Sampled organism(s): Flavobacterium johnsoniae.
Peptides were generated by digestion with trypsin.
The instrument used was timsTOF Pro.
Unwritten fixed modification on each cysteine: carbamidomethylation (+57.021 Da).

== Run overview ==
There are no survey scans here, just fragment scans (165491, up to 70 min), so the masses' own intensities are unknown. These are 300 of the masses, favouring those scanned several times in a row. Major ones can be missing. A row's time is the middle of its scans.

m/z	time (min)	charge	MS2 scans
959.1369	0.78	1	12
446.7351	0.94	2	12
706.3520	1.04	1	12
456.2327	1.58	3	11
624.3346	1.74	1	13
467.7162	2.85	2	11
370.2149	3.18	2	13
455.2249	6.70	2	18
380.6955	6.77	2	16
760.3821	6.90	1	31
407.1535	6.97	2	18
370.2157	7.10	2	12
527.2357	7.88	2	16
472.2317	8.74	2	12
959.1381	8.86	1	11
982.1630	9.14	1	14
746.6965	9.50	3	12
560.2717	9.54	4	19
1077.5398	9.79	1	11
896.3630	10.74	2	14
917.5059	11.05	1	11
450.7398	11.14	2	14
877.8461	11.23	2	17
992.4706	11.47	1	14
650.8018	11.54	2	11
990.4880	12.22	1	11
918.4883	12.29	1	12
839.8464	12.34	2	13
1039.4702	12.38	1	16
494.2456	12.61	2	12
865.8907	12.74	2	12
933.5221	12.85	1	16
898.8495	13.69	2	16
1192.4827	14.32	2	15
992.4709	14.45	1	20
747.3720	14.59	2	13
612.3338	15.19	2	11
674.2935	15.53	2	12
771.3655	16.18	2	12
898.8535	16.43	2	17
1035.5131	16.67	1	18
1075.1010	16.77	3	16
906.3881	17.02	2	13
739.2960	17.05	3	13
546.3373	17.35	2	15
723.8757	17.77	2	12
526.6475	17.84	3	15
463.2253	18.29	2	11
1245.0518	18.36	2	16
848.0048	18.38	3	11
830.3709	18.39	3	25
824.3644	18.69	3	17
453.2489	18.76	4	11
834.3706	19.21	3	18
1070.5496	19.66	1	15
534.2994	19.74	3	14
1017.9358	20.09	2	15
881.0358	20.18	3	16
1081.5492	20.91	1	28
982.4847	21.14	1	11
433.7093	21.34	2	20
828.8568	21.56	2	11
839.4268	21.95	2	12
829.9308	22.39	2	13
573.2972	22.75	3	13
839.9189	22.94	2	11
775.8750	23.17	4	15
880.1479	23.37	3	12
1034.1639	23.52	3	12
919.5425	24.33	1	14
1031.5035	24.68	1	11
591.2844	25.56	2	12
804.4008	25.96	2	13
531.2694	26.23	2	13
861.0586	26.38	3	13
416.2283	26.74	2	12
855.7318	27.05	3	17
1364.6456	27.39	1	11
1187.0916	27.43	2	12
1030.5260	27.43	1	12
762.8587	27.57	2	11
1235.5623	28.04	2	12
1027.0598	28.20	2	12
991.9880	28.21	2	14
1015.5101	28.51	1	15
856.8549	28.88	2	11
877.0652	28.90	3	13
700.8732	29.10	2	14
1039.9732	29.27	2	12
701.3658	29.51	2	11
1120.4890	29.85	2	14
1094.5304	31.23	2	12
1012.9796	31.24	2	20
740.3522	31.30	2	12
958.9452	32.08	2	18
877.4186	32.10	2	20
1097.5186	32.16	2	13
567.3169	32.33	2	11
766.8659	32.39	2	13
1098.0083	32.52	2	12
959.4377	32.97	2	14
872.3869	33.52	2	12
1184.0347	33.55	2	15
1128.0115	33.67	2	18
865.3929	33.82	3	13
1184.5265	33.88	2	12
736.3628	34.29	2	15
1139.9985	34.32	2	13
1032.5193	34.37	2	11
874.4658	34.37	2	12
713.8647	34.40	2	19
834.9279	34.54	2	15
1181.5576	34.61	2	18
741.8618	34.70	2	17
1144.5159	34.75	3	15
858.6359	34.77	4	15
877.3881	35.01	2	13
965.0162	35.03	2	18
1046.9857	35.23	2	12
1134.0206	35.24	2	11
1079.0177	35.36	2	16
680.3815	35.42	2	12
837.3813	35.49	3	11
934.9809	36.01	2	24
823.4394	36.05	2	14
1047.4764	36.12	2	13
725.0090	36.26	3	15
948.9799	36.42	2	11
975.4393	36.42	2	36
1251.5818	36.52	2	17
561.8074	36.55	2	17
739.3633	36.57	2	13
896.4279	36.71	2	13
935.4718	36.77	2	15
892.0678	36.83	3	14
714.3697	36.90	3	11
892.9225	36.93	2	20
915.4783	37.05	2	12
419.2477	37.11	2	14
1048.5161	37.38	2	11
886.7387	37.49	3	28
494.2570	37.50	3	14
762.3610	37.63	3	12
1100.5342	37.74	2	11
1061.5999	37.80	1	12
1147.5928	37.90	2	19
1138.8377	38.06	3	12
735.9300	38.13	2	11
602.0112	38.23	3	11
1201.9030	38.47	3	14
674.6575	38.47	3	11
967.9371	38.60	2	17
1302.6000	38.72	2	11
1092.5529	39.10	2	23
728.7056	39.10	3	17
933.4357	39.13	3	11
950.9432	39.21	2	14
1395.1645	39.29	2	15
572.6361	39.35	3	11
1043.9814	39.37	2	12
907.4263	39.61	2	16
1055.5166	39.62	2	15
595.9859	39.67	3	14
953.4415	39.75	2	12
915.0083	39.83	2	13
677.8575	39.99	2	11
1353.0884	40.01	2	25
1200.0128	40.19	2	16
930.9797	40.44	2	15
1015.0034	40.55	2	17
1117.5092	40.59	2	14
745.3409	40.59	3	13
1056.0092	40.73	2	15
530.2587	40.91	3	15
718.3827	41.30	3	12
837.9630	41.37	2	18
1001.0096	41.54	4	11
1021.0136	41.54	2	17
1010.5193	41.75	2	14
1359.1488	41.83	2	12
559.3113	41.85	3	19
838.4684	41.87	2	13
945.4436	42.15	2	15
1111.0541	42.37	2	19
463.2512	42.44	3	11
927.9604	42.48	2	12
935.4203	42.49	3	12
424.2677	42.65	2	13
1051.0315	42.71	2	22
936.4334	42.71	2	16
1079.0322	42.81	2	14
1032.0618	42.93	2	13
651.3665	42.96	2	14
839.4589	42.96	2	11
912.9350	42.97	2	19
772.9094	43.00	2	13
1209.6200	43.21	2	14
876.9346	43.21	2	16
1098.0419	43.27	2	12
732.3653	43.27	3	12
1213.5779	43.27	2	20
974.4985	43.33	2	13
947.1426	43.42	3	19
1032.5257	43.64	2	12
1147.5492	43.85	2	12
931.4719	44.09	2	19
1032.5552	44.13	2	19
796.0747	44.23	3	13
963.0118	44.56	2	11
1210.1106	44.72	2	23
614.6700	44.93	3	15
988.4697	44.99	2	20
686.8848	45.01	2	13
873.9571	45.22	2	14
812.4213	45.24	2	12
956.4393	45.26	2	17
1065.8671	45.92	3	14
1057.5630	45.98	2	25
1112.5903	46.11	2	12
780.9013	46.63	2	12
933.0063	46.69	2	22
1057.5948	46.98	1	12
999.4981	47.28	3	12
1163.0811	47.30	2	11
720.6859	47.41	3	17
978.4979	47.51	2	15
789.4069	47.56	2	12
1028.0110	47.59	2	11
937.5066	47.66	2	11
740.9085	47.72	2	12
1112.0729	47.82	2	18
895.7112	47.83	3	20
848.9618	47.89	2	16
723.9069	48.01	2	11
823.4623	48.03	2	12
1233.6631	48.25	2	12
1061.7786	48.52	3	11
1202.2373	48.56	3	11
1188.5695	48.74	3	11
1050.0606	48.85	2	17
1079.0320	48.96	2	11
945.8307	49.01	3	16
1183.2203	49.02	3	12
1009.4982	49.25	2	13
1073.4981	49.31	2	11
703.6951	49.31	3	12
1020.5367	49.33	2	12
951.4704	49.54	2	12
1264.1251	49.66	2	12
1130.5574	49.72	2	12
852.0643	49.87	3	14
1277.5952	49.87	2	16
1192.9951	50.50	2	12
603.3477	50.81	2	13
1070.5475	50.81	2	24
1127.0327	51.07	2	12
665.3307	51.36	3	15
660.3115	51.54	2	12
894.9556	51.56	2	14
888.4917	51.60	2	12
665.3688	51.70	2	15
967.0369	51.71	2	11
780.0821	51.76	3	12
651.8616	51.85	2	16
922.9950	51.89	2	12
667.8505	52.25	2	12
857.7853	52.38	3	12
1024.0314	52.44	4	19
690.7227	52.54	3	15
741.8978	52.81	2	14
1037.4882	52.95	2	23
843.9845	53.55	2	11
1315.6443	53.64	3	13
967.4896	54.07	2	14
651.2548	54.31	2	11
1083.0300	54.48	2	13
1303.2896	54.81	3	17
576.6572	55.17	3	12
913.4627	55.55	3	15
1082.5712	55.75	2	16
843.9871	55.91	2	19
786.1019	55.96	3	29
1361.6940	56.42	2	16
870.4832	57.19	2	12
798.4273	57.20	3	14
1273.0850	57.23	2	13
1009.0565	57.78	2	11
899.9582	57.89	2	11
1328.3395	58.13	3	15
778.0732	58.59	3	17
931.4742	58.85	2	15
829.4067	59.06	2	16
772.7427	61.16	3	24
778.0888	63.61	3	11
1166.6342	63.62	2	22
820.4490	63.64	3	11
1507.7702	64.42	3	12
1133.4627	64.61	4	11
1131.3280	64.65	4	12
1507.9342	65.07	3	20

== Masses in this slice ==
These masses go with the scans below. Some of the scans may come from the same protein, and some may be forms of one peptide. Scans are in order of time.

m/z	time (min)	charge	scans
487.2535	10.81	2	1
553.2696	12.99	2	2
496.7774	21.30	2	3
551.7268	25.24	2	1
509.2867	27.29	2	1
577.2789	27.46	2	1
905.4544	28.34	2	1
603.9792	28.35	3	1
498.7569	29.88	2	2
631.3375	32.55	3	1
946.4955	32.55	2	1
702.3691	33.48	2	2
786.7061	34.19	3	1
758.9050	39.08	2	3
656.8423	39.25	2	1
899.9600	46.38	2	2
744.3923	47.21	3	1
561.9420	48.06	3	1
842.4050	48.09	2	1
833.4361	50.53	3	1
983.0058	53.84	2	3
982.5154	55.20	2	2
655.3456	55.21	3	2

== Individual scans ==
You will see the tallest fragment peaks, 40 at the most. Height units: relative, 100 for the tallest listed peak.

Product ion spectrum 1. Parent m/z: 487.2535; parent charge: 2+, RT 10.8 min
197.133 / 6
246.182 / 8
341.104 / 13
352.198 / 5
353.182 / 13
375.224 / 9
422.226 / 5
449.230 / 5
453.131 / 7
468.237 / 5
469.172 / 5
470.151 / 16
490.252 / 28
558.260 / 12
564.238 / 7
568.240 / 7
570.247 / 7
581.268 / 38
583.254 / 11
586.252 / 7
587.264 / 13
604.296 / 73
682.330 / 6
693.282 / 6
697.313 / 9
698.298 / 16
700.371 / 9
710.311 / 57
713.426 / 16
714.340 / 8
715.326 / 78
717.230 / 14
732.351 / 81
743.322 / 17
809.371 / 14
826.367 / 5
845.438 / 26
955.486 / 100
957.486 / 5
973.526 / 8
Suggested sequence: QLQNDEVK - 99%
Peak assignments: y2 = 246.182, b3-18 = 352.198, b3-17 = 353.182, y3 = 375.224, y4 = 490.252, b5-18 = 581.268, y5-17 = 587.264, y5 = 604.296, b6-18 = 710.311, y6-18 = 714.340, y6-17 = 715.326, y6 = 732.351, y7 = 845.438

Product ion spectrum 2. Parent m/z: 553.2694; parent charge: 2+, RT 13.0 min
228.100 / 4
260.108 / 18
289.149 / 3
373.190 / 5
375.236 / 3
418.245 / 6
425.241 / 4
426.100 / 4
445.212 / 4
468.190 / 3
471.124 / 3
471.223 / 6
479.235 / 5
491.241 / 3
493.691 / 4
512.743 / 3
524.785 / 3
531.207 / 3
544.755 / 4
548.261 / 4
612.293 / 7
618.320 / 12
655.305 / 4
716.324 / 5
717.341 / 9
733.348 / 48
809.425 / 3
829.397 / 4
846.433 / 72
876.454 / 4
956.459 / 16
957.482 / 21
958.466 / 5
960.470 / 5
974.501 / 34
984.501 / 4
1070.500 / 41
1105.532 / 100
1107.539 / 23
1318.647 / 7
Suggested sequence: MQLDEAKDR - 99%
Peak assignments: b2 = 260.108, b3 = 373.190, y3 = 418.245, y8-17^2 = 479.235, precursor-17^2 = 544.755, y5 = 618.320, y6-17 = 716.324, y6 = 733.348, y7-17 = 829.397, y7 = 846.433, y8-17 = 957.482, y8 = 974.501, precursor = 1105.532

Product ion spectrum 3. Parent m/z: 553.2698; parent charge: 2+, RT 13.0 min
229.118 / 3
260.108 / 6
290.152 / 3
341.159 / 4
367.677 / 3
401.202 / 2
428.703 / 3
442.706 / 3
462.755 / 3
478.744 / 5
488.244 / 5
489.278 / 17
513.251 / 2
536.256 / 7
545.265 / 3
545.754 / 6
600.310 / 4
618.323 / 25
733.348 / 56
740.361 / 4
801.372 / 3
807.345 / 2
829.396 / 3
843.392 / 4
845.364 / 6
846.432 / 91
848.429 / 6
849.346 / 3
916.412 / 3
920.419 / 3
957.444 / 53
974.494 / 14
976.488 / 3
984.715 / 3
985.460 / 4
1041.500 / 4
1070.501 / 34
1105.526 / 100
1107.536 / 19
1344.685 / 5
The same precursor as scan 2 and at about the same time. Shared peaks include that scan's b2, y5, y6, y7 and y8.
Suggested sequence: MQLDEAKDR - 99%
Peak assignments: internal LD = 229.118, b2 = 260.108, y8-18^2 = 478.744, y4 = 489.278, y5-18 = 600.310, y5 = 618.323, y6 = 733.348, y7 = 846.432, y8 = 974.494, precursor = 1105.526

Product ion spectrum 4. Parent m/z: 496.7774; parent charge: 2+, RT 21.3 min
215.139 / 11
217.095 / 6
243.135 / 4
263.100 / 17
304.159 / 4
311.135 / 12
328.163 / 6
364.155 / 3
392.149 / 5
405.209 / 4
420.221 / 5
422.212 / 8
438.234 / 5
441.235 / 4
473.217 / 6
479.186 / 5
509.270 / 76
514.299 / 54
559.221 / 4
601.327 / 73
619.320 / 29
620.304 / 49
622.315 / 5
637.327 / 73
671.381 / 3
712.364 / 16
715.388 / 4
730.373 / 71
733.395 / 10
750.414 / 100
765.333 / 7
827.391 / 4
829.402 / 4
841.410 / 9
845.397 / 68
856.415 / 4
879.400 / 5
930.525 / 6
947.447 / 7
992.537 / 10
Suggested sequence: EILQAQYK - 99%
Peak assignments: a2 = 215.139, b2 = 243.135, internal QAQ = 328.163, y3-18 = 420.221, y3 = 438.234, y4 = 509.270, y5-17 = 620.304, y5 = 637.327, y6-17 = 733.395, y6 = 750.414, b7-17 = 829.402, precursor = 992.537

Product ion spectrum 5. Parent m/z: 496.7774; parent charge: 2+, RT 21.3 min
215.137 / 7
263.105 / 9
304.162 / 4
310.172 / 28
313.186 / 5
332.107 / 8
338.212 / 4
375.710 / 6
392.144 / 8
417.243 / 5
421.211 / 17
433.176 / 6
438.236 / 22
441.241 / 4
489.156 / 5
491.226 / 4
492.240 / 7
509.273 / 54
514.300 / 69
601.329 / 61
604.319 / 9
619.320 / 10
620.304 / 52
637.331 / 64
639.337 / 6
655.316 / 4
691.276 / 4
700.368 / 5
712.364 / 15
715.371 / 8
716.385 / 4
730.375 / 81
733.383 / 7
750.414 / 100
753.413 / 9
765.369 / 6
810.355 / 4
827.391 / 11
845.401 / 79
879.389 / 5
Same precursor as scan 4 and at about the same time. Shared peaks include scan 4's y3, y4, y5 and y6.
Suggested sequence: EILQAQYK - 99%
Peak assignments: a2 = 215.137, y2 = 310.172, internal LQA = 313.186, b3-18 = 338.212, y6^2 = 375.710, y3-17 = 421.211, y3 = 438.236, internal QAQY = 491.226, y4-17 = 492.240, y4 = 509.273, y5-17 = 620.304, y5 = 637.331, y6-17 = 733.383, y6 = 750.414

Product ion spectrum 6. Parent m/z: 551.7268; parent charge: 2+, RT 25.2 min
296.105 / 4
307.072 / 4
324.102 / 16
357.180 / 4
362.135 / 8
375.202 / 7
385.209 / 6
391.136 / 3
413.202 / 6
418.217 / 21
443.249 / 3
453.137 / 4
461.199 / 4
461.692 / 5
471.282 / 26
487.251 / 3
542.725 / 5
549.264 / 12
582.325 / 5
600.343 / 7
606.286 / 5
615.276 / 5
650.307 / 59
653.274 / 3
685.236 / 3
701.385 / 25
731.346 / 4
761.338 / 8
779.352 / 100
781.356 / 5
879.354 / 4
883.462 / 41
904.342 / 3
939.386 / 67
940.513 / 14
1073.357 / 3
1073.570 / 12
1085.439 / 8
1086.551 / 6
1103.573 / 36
Suggested sequence: YCETMGWR - 99%
Peak assignments: a2 = 296.105, b2 = 324.102, y3 = 418.217, b3 = 453.137, precursor-18^2 = 542.725, y4 = 549.264, y5 = 650.307, b5 = 685.236, y6-18 = 761.338, y6 = 779.352, y7 = 939.386

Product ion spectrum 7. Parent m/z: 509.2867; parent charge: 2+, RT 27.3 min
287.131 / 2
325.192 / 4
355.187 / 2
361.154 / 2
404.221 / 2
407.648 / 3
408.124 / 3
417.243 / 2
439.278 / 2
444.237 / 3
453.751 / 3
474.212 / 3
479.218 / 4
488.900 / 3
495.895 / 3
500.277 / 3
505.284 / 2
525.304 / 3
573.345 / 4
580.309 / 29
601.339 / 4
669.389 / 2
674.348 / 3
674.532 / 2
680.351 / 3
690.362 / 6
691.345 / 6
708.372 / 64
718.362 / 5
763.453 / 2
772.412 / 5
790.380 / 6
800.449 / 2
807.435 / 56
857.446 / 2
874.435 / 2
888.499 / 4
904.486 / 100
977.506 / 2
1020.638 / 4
Suggested sequence: IPVQYIER - 99%
Peak assignments: y2-17 = 287.131, y6^2 = 404.221, y3 = 417.243, y7-17^2 = 444.237, y4 = 580.309, b5 = 601.339, y5-18 = 690.362, y5-17 = 691.345, y5 = 708.372, y6 = 807.435, y7 = 904.486

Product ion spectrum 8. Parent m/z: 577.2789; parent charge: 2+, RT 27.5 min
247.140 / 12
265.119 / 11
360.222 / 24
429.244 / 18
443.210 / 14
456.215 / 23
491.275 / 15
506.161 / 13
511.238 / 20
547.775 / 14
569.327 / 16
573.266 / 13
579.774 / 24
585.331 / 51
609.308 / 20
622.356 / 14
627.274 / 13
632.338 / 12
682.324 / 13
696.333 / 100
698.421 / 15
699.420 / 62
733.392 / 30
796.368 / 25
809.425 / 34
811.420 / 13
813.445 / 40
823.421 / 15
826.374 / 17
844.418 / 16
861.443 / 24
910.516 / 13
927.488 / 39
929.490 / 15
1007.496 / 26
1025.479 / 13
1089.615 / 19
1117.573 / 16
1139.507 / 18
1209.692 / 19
Suggested sequence: none found

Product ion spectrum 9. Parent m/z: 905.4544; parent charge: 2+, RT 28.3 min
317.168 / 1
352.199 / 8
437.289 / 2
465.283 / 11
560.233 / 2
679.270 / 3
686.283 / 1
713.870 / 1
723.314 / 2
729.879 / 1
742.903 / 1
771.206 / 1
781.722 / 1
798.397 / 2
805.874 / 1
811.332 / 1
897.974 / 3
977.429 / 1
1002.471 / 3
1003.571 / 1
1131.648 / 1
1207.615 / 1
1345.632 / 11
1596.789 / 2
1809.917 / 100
Suggested sequence: LTHIPTGLVAQCQDEK - 90%
Peak assignments: b3 = 352.199, a4 = 437.289, b4 = 465.283, y5 = 679.270, y13^2 = 729.879, y14^2 = 798.397, y8 = 977.429, b11 = 1131.648, y12 = 1345.632, precursor = 1809.917

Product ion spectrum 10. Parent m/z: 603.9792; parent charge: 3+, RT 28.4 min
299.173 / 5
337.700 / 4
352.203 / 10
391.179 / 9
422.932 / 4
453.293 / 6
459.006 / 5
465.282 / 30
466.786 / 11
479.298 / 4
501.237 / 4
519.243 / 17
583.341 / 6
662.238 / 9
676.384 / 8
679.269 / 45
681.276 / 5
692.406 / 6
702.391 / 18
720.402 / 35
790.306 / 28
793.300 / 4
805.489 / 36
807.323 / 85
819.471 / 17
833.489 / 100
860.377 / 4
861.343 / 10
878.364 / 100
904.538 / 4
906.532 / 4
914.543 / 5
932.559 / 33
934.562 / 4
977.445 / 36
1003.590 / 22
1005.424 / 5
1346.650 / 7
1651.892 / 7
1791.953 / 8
Same neutral mass as scan 9, at another charge and at about the same time. Shared peaks include scan 9's b3, b4, y5 and y8.
Suggested sequence: LTHIPTGLVAQCQDEK - 99%
Peak assignments: internal VAQ = 299.173, b3 = 352.203, y3 = 391.179, b4 = 465.282, b9^2 = 466.786, y4-18 = 501.237, y4 = 519.243, y5-17 = 662.238, y5 = 679.269, a7 = 692.406, b7-18 = 702.391, b7 = 720.402, y6-17 = 790.306, a8 = 805.489, y6 = 807.323, b8 = 833.489, y7-17 = 861.343, y7 = 878.364, b9-18 = 914.543, b9 = 932.559, y8 = 977.445, b10 = 1003.590

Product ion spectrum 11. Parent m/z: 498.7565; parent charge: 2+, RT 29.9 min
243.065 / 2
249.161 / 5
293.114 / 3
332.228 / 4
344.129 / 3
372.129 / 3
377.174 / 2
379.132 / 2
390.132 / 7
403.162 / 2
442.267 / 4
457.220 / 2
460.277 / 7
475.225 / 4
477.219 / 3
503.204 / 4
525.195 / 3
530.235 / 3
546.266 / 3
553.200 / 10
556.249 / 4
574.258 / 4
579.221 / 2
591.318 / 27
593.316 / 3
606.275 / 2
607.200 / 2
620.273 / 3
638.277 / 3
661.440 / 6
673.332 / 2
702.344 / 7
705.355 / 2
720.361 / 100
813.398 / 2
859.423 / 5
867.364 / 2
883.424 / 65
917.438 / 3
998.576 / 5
Suggested sequence: LYEMELAK - 99%
Peak assignments: a2 = 249.161, internal YE = 293.114, internal EME = 390.132, y4-18 = 442.267, y4 = 460.277, internal YEME = 553.200, y5 = 591.318, y6-18 = 702.344, y6 = 720.361, y7 = 883.424

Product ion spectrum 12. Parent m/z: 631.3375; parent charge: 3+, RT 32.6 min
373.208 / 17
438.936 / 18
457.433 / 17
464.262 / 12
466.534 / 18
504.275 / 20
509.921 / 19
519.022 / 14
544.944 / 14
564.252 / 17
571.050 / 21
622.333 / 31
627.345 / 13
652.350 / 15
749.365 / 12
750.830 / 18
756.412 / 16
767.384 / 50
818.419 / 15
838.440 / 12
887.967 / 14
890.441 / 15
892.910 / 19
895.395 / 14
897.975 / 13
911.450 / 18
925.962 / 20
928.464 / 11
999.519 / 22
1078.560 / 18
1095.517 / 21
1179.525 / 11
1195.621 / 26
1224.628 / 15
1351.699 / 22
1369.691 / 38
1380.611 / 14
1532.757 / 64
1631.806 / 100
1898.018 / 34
Suggested sequence: LFVYQIEANEKPSPEK - 90%
Peak assignments: y3 = 373.208, y8-17 = 911.450, y8 = 928.464, y9 = 999.519, b9 = 1078.560, y11-17 = 1224.628, y12-18 = 1351.699, y12 = 1369.691, y13 = 1532.757, y14 = 1631.806

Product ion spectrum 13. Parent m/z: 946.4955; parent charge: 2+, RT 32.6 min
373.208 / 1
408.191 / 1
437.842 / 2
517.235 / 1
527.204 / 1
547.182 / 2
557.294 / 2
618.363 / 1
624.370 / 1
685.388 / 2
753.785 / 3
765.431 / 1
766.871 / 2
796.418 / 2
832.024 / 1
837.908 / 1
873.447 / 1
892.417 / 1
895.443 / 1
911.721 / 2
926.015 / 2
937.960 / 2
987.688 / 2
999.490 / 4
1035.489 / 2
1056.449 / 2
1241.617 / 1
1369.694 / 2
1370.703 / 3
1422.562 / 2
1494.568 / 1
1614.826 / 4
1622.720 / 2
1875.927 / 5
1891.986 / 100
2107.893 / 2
Suggested sequence: LFVYQIEANEKPSPEK - 90%
Peak assignments: y3 = 373.208, y5 = 557.294, y6 = 685.388, y13^2 = 766.871, y7-18 = 796.418, b15^2 = 873.447, y12 = 1369.694, y12 isotope = 1370.703, precursor = 1891.986

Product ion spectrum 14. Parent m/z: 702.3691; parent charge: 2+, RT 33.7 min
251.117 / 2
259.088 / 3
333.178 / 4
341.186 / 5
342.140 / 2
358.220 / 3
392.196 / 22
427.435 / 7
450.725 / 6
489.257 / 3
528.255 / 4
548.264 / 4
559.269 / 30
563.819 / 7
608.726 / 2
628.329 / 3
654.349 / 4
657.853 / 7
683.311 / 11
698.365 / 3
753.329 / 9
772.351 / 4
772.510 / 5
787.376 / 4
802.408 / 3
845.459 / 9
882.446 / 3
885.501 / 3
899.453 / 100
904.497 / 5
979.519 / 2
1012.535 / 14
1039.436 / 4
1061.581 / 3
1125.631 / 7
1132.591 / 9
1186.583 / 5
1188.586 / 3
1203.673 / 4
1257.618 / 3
Suggested sequence: FMLIPKDPEDAK - 99%
Peak assignments: a2 = 251.117, y3 = 333.178, b3 = 392.196, y5 = 559.269, y7 = 802.408, b7 = 845.459, y8 = 899.453, y9 = 1012.535, y10 = 1125.631, b10 = 1186.583, b11 = 1257.618

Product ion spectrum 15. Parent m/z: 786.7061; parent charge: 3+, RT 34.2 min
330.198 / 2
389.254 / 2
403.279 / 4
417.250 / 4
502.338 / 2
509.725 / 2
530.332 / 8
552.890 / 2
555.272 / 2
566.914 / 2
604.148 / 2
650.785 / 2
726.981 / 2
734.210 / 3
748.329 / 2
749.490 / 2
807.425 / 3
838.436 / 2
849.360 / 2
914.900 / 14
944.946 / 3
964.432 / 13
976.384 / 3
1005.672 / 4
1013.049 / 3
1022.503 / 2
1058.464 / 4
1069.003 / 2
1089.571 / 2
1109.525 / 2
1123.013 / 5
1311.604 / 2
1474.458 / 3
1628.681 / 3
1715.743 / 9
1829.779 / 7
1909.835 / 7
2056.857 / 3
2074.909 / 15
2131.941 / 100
Suggested sequence: IIGFVNSDSNSDSNTNFHYVK - 90%
Peak assignments: internal IGFV = 417.250, a5 = 502.338, b5 = 530.332, y9^2 = 555.272, y13-17^2 = 748.329, y6 = 807.425, y15-17^2 = 849.360, y16^2 = 914.900, y17^2 = 964.432, y8 = 1022.503, y9 = 1109.525, y20^2 = 1123.013, y11 = 1311.604, y17-18 = 1909.835, y18 = 2074.909, y19 = 2131.941

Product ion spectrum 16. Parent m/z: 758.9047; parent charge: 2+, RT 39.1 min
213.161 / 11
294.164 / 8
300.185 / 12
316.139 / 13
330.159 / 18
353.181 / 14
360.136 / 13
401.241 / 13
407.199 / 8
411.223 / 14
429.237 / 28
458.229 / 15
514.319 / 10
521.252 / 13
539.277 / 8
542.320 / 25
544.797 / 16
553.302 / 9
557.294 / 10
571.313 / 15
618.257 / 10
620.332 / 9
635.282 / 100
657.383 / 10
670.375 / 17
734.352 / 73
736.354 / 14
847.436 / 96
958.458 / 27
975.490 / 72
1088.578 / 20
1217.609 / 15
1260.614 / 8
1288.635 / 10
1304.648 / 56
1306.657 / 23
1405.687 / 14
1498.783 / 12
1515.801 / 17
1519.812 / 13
Suggested sequence: IVSELQLVNNMEK - 99%
Peak assignments: b2 = 213.161, internal NNM = 360.136, a4 = 401.241, y3 = 407.199, b4-18 = 411.223, b4 = 429.237, internal SELQ = 458.229, b5 = 542.320, y9^2 = 544.797, y5-17 = 618.257, y5 = 635.282, b6 = 670.375, y6 = 734.352, y7 = 847.436, y8-17 = 958.458, y8 = 975.490, y9 = 1088.578, y10 = 1217.609, y11 = 1304.648

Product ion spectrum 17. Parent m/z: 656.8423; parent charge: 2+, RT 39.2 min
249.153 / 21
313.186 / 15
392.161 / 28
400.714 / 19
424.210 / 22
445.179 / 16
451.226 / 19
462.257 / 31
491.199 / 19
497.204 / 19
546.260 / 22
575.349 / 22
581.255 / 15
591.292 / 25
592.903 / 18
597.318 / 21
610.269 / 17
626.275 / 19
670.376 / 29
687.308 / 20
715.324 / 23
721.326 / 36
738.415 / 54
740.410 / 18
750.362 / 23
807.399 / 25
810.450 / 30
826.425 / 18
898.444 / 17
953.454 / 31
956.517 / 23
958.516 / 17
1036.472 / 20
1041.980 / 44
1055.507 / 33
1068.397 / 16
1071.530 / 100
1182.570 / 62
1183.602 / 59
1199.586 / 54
Suggested sequence: IQDFAYLTDVK - 99%
Peak assignments: y4 = 462.257, internal DFAY = 497.204, y5 = 575.349, y10-18^2 = 591.292, b6-17 = 721.326, y6 = 738.415, y8 = 956.517, y9 = 1071.530, y10-17 = 1182.570, y10 = 1199.586

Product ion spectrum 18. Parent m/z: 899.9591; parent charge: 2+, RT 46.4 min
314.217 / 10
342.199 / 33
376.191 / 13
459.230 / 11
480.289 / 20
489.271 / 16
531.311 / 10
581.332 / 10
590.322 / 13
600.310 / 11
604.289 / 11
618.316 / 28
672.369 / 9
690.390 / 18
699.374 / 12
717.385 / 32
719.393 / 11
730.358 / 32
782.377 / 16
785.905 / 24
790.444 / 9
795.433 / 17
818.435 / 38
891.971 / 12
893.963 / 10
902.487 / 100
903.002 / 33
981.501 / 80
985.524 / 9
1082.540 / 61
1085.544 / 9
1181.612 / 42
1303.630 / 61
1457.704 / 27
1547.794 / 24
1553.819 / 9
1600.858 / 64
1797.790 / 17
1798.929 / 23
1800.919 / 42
Suggested sequence: EVIFEVTGEDVYGTLK - 99%
Peak assignments: b3 = 342.199, internal FEV = 376.191, b4 = 489.271, y5 = 581.332, a5 = 590.322, b5-18 = 600.310, b5 = 618.316, b6-18 = 699.374, b6 = 717.385, y14^2 = 785.905, y7 = 795.433, b7 = 818.435, y9 = 981.501, y10 = 1082.540, y11 = 1181.612, y13 = 1457.704, precursor = 1798.929

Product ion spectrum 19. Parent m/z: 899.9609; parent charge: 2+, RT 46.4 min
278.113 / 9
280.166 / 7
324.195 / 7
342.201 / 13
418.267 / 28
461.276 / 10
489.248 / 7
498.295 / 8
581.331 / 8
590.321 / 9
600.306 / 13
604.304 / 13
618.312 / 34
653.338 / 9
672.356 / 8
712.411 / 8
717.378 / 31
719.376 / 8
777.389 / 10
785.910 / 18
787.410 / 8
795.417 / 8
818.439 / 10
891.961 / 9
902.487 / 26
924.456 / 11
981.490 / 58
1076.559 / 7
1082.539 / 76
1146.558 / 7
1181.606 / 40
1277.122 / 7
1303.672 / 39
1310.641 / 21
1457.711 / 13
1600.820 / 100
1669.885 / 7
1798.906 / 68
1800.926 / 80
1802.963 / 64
The same precursor as scan 18 and at about the same time. Shared peaks include that scan's b7, y5, y7, y9, y10, y11, y13 and y14^2.
Suggested sequence: EVIFEVTGEDVYGTLK - 99%
Peak assignments: b3-18 = 324.195, b3 = 342.201, y4 = 418.267, y5 = 581.331, a5 = 590.321, b5-18 = 600.306, b5 = 618.312, b6 = 717.378, y14-17^2 = 777.389, y14^2 = 785.910, y7 = 795.417, b7 = 818.439, y8 = 924.456, y9 = 981.490, y10 = 1082.539, y11 = 1181.606, y12 = 1310.641, y13 = 1457.711, y15 = 1669.885, precursor = 1798.906

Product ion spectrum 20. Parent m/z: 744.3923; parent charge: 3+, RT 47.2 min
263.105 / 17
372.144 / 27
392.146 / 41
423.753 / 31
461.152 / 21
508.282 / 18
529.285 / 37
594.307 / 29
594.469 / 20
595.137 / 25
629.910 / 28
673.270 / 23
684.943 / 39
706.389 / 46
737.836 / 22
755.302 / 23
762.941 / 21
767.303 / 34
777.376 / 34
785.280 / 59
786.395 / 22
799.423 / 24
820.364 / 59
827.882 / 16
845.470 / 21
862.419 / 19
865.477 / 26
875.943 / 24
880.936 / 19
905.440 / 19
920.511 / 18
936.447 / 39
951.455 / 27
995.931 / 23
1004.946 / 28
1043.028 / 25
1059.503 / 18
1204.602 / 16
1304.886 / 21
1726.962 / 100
Suggested sequence: FDEISDLIIQPDVISDQKR - 90%
Peak assignments: b2 = 263.105, b3 = 392.146, y9^2 = 529.285, y12^2 = 706.389, y13^2 = 762.941, b7 = 820.364, y7 = 845.470, y16^2 = 920.511, y15 = 1726.962

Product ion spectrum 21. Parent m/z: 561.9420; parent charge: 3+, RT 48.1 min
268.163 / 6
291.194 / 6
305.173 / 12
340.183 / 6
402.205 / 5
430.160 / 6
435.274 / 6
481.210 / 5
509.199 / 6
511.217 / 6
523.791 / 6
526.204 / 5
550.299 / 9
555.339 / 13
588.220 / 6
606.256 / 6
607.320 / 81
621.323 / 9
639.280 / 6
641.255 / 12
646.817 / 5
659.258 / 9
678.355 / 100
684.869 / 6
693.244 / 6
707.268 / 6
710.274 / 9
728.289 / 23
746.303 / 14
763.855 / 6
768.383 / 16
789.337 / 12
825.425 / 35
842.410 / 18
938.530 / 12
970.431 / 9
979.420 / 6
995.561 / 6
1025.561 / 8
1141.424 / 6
Suggested sequence: AGTGGDEASIFAGDLFR - 99%
Peak assignments: y3 = 435.274, y4 = 550.299, b7 = 588.220, y5 = 607.320, b8-18 = 641.255, b8 = 659.258, y6 = 678.355, b9-18 = 728.289, b9 = 746.303, y7 = 825.425, y9 = 1025.561

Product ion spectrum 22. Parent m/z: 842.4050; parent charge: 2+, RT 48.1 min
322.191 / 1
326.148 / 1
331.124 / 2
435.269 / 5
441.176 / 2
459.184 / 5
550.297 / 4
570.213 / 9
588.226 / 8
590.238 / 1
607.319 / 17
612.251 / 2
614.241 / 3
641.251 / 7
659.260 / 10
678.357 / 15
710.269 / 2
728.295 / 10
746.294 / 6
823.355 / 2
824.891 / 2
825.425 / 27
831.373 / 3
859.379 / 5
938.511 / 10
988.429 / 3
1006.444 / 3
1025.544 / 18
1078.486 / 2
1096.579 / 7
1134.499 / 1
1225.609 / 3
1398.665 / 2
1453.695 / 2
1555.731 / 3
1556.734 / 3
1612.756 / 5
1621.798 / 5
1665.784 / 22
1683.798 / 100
Same neutral mass as scan 21, at another charge and at about the same time. The peaks in common include scan 21's b8, b9, y3, y4, y5, y6, y7 and y9.
Suggested sequence: AGTGGDEASIFAGDLFR - 99%
Peak assignments: y2 = 322.191, b5-18 = 326.148, internal TGGD = 331.124, y3 = 435.269, b6-18 = 441.176, b6 = 459.184, y4 = 550.297, b7-18 = 570.213, b7 = 588.226, y5 = 607.319, b8-18 = 641.251, b8 = 659.260, y6 = 678.357, b9 = 746.294, y7 = 825.425, b10 = 859.379, y8 = 938.511, b11-18 = 988.429, b11 = 1006.444, y9 = 1025.544, y10 = 1096.579, b13 = 1134.499, y11 = 1225.609, y15 = 1555.731, y15 isotope = 1556.734, y16 = 1612.756, precursor = 1683.798

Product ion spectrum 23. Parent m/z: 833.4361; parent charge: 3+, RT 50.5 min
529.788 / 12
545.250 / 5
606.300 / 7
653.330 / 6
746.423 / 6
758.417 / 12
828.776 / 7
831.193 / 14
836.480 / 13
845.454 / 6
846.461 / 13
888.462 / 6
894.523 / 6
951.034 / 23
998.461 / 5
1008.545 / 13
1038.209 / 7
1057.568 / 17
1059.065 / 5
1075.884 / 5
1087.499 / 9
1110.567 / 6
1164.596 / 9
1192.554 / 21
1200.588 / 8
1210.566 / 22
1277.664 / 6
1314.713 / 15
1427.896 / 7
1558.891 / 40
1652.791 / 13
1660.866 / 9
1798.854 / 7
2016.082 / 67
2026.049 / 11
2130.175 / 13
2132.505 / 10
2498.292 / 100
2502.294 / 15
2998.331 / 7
Suggested sequence: [Gln->pyro-Glu]-QRFDEISDLIIQPDVISDQKR - 60%
Peak assignments: y6 = 746.423, y9 = 1057.568, b9 = 1087.499, b10 = 1200.588, precursor = 2498.292

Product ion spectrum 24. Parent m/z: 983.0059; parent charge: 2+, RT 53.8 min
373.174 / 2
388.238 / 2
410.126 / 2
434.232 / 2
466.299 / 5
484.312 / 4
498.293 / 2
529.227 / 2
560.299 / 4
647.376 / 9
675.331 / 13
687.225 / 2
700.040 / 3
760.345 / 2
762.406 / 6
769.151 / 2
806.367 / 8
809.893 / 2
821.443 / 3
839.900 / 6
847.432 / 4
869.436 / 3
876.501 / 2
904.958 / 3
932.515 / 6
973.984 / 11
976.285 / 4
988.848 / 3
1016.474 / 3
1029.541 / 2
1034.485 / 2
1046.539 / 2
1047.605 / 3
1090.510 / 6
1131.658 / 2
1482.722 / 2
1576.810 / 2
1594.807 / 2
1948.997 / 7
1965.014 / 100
Suggested sequence: VGLTLYDLGNIMN[Deamidated]GDIQK - 95%
Peak assignments: b5-18 = 466.299, b5 = 484.312, y5 = 560.299, b6 = 647.376, y6 = 675.331, b7 = 762.406, y7 = 806.367, y15-17^2 = 839.900, y16^2 = 904.958, b9 = 932.515, precursor-18^2 = 973.984, y9-17 = 1016.474, b10-17 = 1029.541, b10 = 1046.539, y10 = 1090.510, y14 = 1594.807

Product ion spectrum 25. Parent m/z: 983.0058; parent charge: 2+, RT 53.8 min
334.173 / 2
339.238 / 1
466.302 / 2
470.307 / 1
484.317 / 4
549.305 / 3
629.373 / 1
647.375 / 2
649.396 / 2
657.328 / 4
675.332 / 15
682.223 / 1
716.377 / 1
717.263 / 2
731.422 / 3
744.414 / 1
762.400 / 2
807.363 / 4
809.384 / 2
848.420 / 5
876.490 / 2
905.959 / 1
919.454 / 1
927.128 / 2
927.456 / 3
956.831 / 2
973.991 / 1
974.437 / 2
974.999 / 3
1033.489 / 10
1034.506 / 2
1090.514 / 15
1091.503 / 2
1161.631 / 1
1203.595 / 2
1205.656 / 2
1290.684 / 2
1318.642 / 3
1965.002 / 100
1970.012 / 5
Same precursor as scan 24 and at about the same time. The peaks in common include that scan's b5, b6, b7, y6 and y10.
Suggested sequence: VGLTLYDLGNIMN[Deamidated]GDIQK - 75%; VGLTLYDLGNIMNGDIQ[Deamidated]K - 5%
The doubt is over which residue is modified.
Peak assignments for the first candidate: b5-18 = 466.302, b5 = 484.317, b6-18 = 629.373, b6 = 647.375, y6-18 = 657.328, y6 = 675.332, b7 = 762.400, y15^2 = 848.420, y8 = 919.454, precursor-18^2 = 973.991, y9 = 1033.489, y10 = 1090.514, y11 = 1203.595, b12 = 1290.684, y12 = 1318.642, precursor = 1965.002

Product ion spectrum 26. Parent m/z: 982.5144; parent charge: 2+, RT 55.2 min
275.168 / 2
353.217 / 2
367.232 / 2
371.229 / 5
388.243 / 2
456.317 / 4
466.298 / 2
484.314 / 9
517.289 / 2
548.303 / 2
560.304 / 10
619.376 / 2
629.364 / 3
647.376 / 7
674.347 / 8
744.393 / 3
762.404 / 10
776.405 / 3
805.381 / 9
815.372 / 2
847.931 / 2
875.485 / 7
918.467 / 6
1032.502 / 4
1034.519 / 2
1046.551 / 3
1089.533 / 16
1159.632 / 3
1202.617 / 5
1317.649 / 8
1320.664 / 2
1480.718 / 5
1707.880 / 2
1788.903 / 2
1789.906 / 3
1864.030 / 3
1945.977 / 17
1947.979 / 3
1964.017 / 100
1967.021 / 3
Relative to scan 24, this peptide measures about 0.98 Da lighter. Shared peaks include that scan's b5, b6, b7, b10 and y5. Shifted by that mass: scan 24's y6 to 674.347, y7 to 805.381, y10 to 1089.533.
Suggested sequence: VGLTLYDLGNIMNGDIQK - 99%
Peak assignments: y2 = 275.168, b4-18 = 353.217, b4 = 371.229, a5 = 456.317, b5-18 = 466.298, b5 = 484.314, y5 = 560.304, b6-18 = 629.364, b6 = 647.376, y6 = 674.347, b7-18 = 744.393, b7 = 762.404, y7 = 805.381, y15^2 = 847.931, b8 = 875.485, y8 = 918.467, y9 = 1032.502, b10 = 1046.551, y10 = 1089.533, b11 = 1159.632, y11 = 1202.617, y12 = 1317.649, y13 = 1480.718, y16-18 = 1789.906, precursor = 1964.017

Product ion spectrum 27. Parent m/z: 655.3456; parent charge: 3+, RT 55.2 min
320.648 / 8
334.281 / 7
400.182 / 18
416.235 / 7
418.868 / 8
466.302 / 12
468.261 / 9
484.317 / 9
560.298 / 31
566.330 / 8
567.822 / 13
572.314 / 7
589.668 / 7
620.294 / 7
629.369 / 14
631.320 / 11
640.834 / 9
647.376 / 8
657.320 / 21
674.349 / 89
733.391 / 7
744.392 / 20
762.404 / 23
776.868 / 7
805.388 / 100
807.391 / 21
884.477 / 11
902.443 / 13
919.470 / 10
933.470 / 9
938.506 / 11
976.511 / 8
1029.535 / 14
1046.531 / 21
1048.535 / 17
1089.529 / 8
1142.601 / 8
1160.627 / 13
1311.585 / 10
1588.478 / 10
Same neutral mass as scan 26, at another charge and at about the same time. The peaks in common include scan 26's b5, b6, b7, b10, y5, y6, y7 and y10.
Suggested sequence: VGLTLYDLGNIMNGDIQK - 90%
Peak assignments: internal DLGN = 400.182, b5-18 = 466.302, b5 = 484.317, y5 = 560.298, b6-18 = 629.369, b6 = 647.376, y6-17 = 657.320, y6 = 674.349, b7-18 = 744.392, b7 = 762.404, y7 = 805.388, b10-17 = 1029.535, b10 = 1046.531, y10 = 1089.529, b11-17 = 1142.601

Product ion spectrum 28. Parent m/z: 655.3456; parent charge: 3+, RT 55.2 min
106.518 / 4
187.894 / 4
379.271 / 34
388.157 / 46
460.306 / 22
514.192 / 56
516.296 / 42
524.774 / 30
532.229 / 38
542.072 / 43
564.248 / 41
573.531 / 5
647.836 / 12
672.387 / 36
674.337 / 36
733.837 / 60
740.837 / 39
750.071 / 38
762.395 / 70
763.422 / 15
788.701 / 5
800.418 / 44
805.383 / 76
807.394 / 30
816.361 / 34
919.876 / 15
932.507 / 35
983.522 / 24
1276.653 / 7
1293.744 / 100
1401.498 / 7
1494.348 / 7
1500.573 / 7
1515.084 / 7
The same precursor as scan 27 and at about the same time. Recurring here: scan 27's b7, y6 and y7.
Suggested sequence: VGLTLYDLGNIMNGDIQK - 60%
Peak assignments: y6 = 674.337, b7 = 762.395, y7 = 805.383, b9 = 932.507

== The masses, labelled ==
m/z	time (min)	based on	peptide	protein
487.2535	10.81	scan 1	QLQNDEVK	Protoporphyrinogen IX oxidase (A0A1M5RFV5)
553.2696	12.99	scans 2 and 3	MQLDEAKDR	prfA
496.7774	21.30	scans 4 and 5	EILQAQYK	Protoporphyrinogen IX oxidase (A0A1M5RFV5)
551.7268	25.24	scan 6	YCETMGWR	prfA
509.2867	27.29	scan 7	IPVQYIER	Sugar phosphotransferase (A5FN96)
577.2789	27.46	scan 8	no label	-
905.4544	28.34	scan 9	LTHIPTGLVAQCQDEK	prfA
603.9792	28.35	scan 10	LTHIPTGLVAQCQDEK	prfA
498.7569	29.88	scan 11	LYEMELAK	prfA
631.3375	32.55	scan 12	LFVYQIEANEKPSPEK	Protoporphyrinogen IX oxidase (A0A1M5RFV5)
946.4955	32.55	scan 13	LFVYQIEANEKPSPEK	Protoporphyrinogen IX oxidase (A0A1M5RFV5)
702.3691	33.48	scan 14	FMLIPKDPEDAK	prfA
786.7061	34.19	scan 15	IIGFVNSDSNSDSNTNFHYVK	Sugar phosphotransferase (A5FN96)
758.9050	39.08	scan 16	IVSELQLVNNMEK	prfA
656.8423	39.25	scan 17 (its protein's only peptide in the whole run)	IQDFAYLTDVK	Phosphoribosyl 1,2-cyclic phosphate phosphodiesterase (A0A1M5P040) (rests on one peptide)
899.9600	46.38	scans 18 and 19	EVIFEVTGEDVYGTLK	prfA
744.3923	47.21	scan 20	FDEISDLIIQPDVISDQKR	prfA
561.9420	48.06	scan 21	AGTGGDEASIFAGDLFR	prfA
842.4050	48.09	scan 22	AGTGGDEASIFAGDLFR	prfA
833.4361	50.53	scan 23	[Gln->pyro-Glu]-QRFDEISDLIIQPDVISDQKR (uncertain)	prfA, if the peptide is right
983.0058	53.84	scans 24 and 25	VGLTLYDLGNIMN[Deamidated]GDIQK	prfA
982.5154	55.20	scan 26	VGLTLYDLGNIMNGDIQK	prfA
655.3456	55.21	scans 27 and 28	VGLTLYDLGNIMNGDIQK	prfA

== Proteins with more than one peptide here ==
- Scans 1, 4, 5, 12 and 13: 3 peptides of Protoporphyrinogen IX oxidase (SAMN05444388_108116, A0A1M5RFV5). These scans cover residues 28-51 and 115-122 of its 182 residues.
- Scans 2, 3, 6, 9, 10, 11, 14, 16, 18, 19, 20, 21, 22, 24, 25, 26 and 27: 10 peptides of Peptide chain release factor 1 (prfA, A5FHI8). These scans cover residues 12-30, 79-87, 97-108, 116-132, 137-144, 160-175, 244-259, 276-283 and 320-350 of its 358 residues. Scans 23 and 28 may belong here too.
- Scans 7 and 15: 2 peptides of Sugar phosphotransferase (Fjoh_0290, A5FN96). These scans cover residues 168-188 and 249-256 of its 464 residues.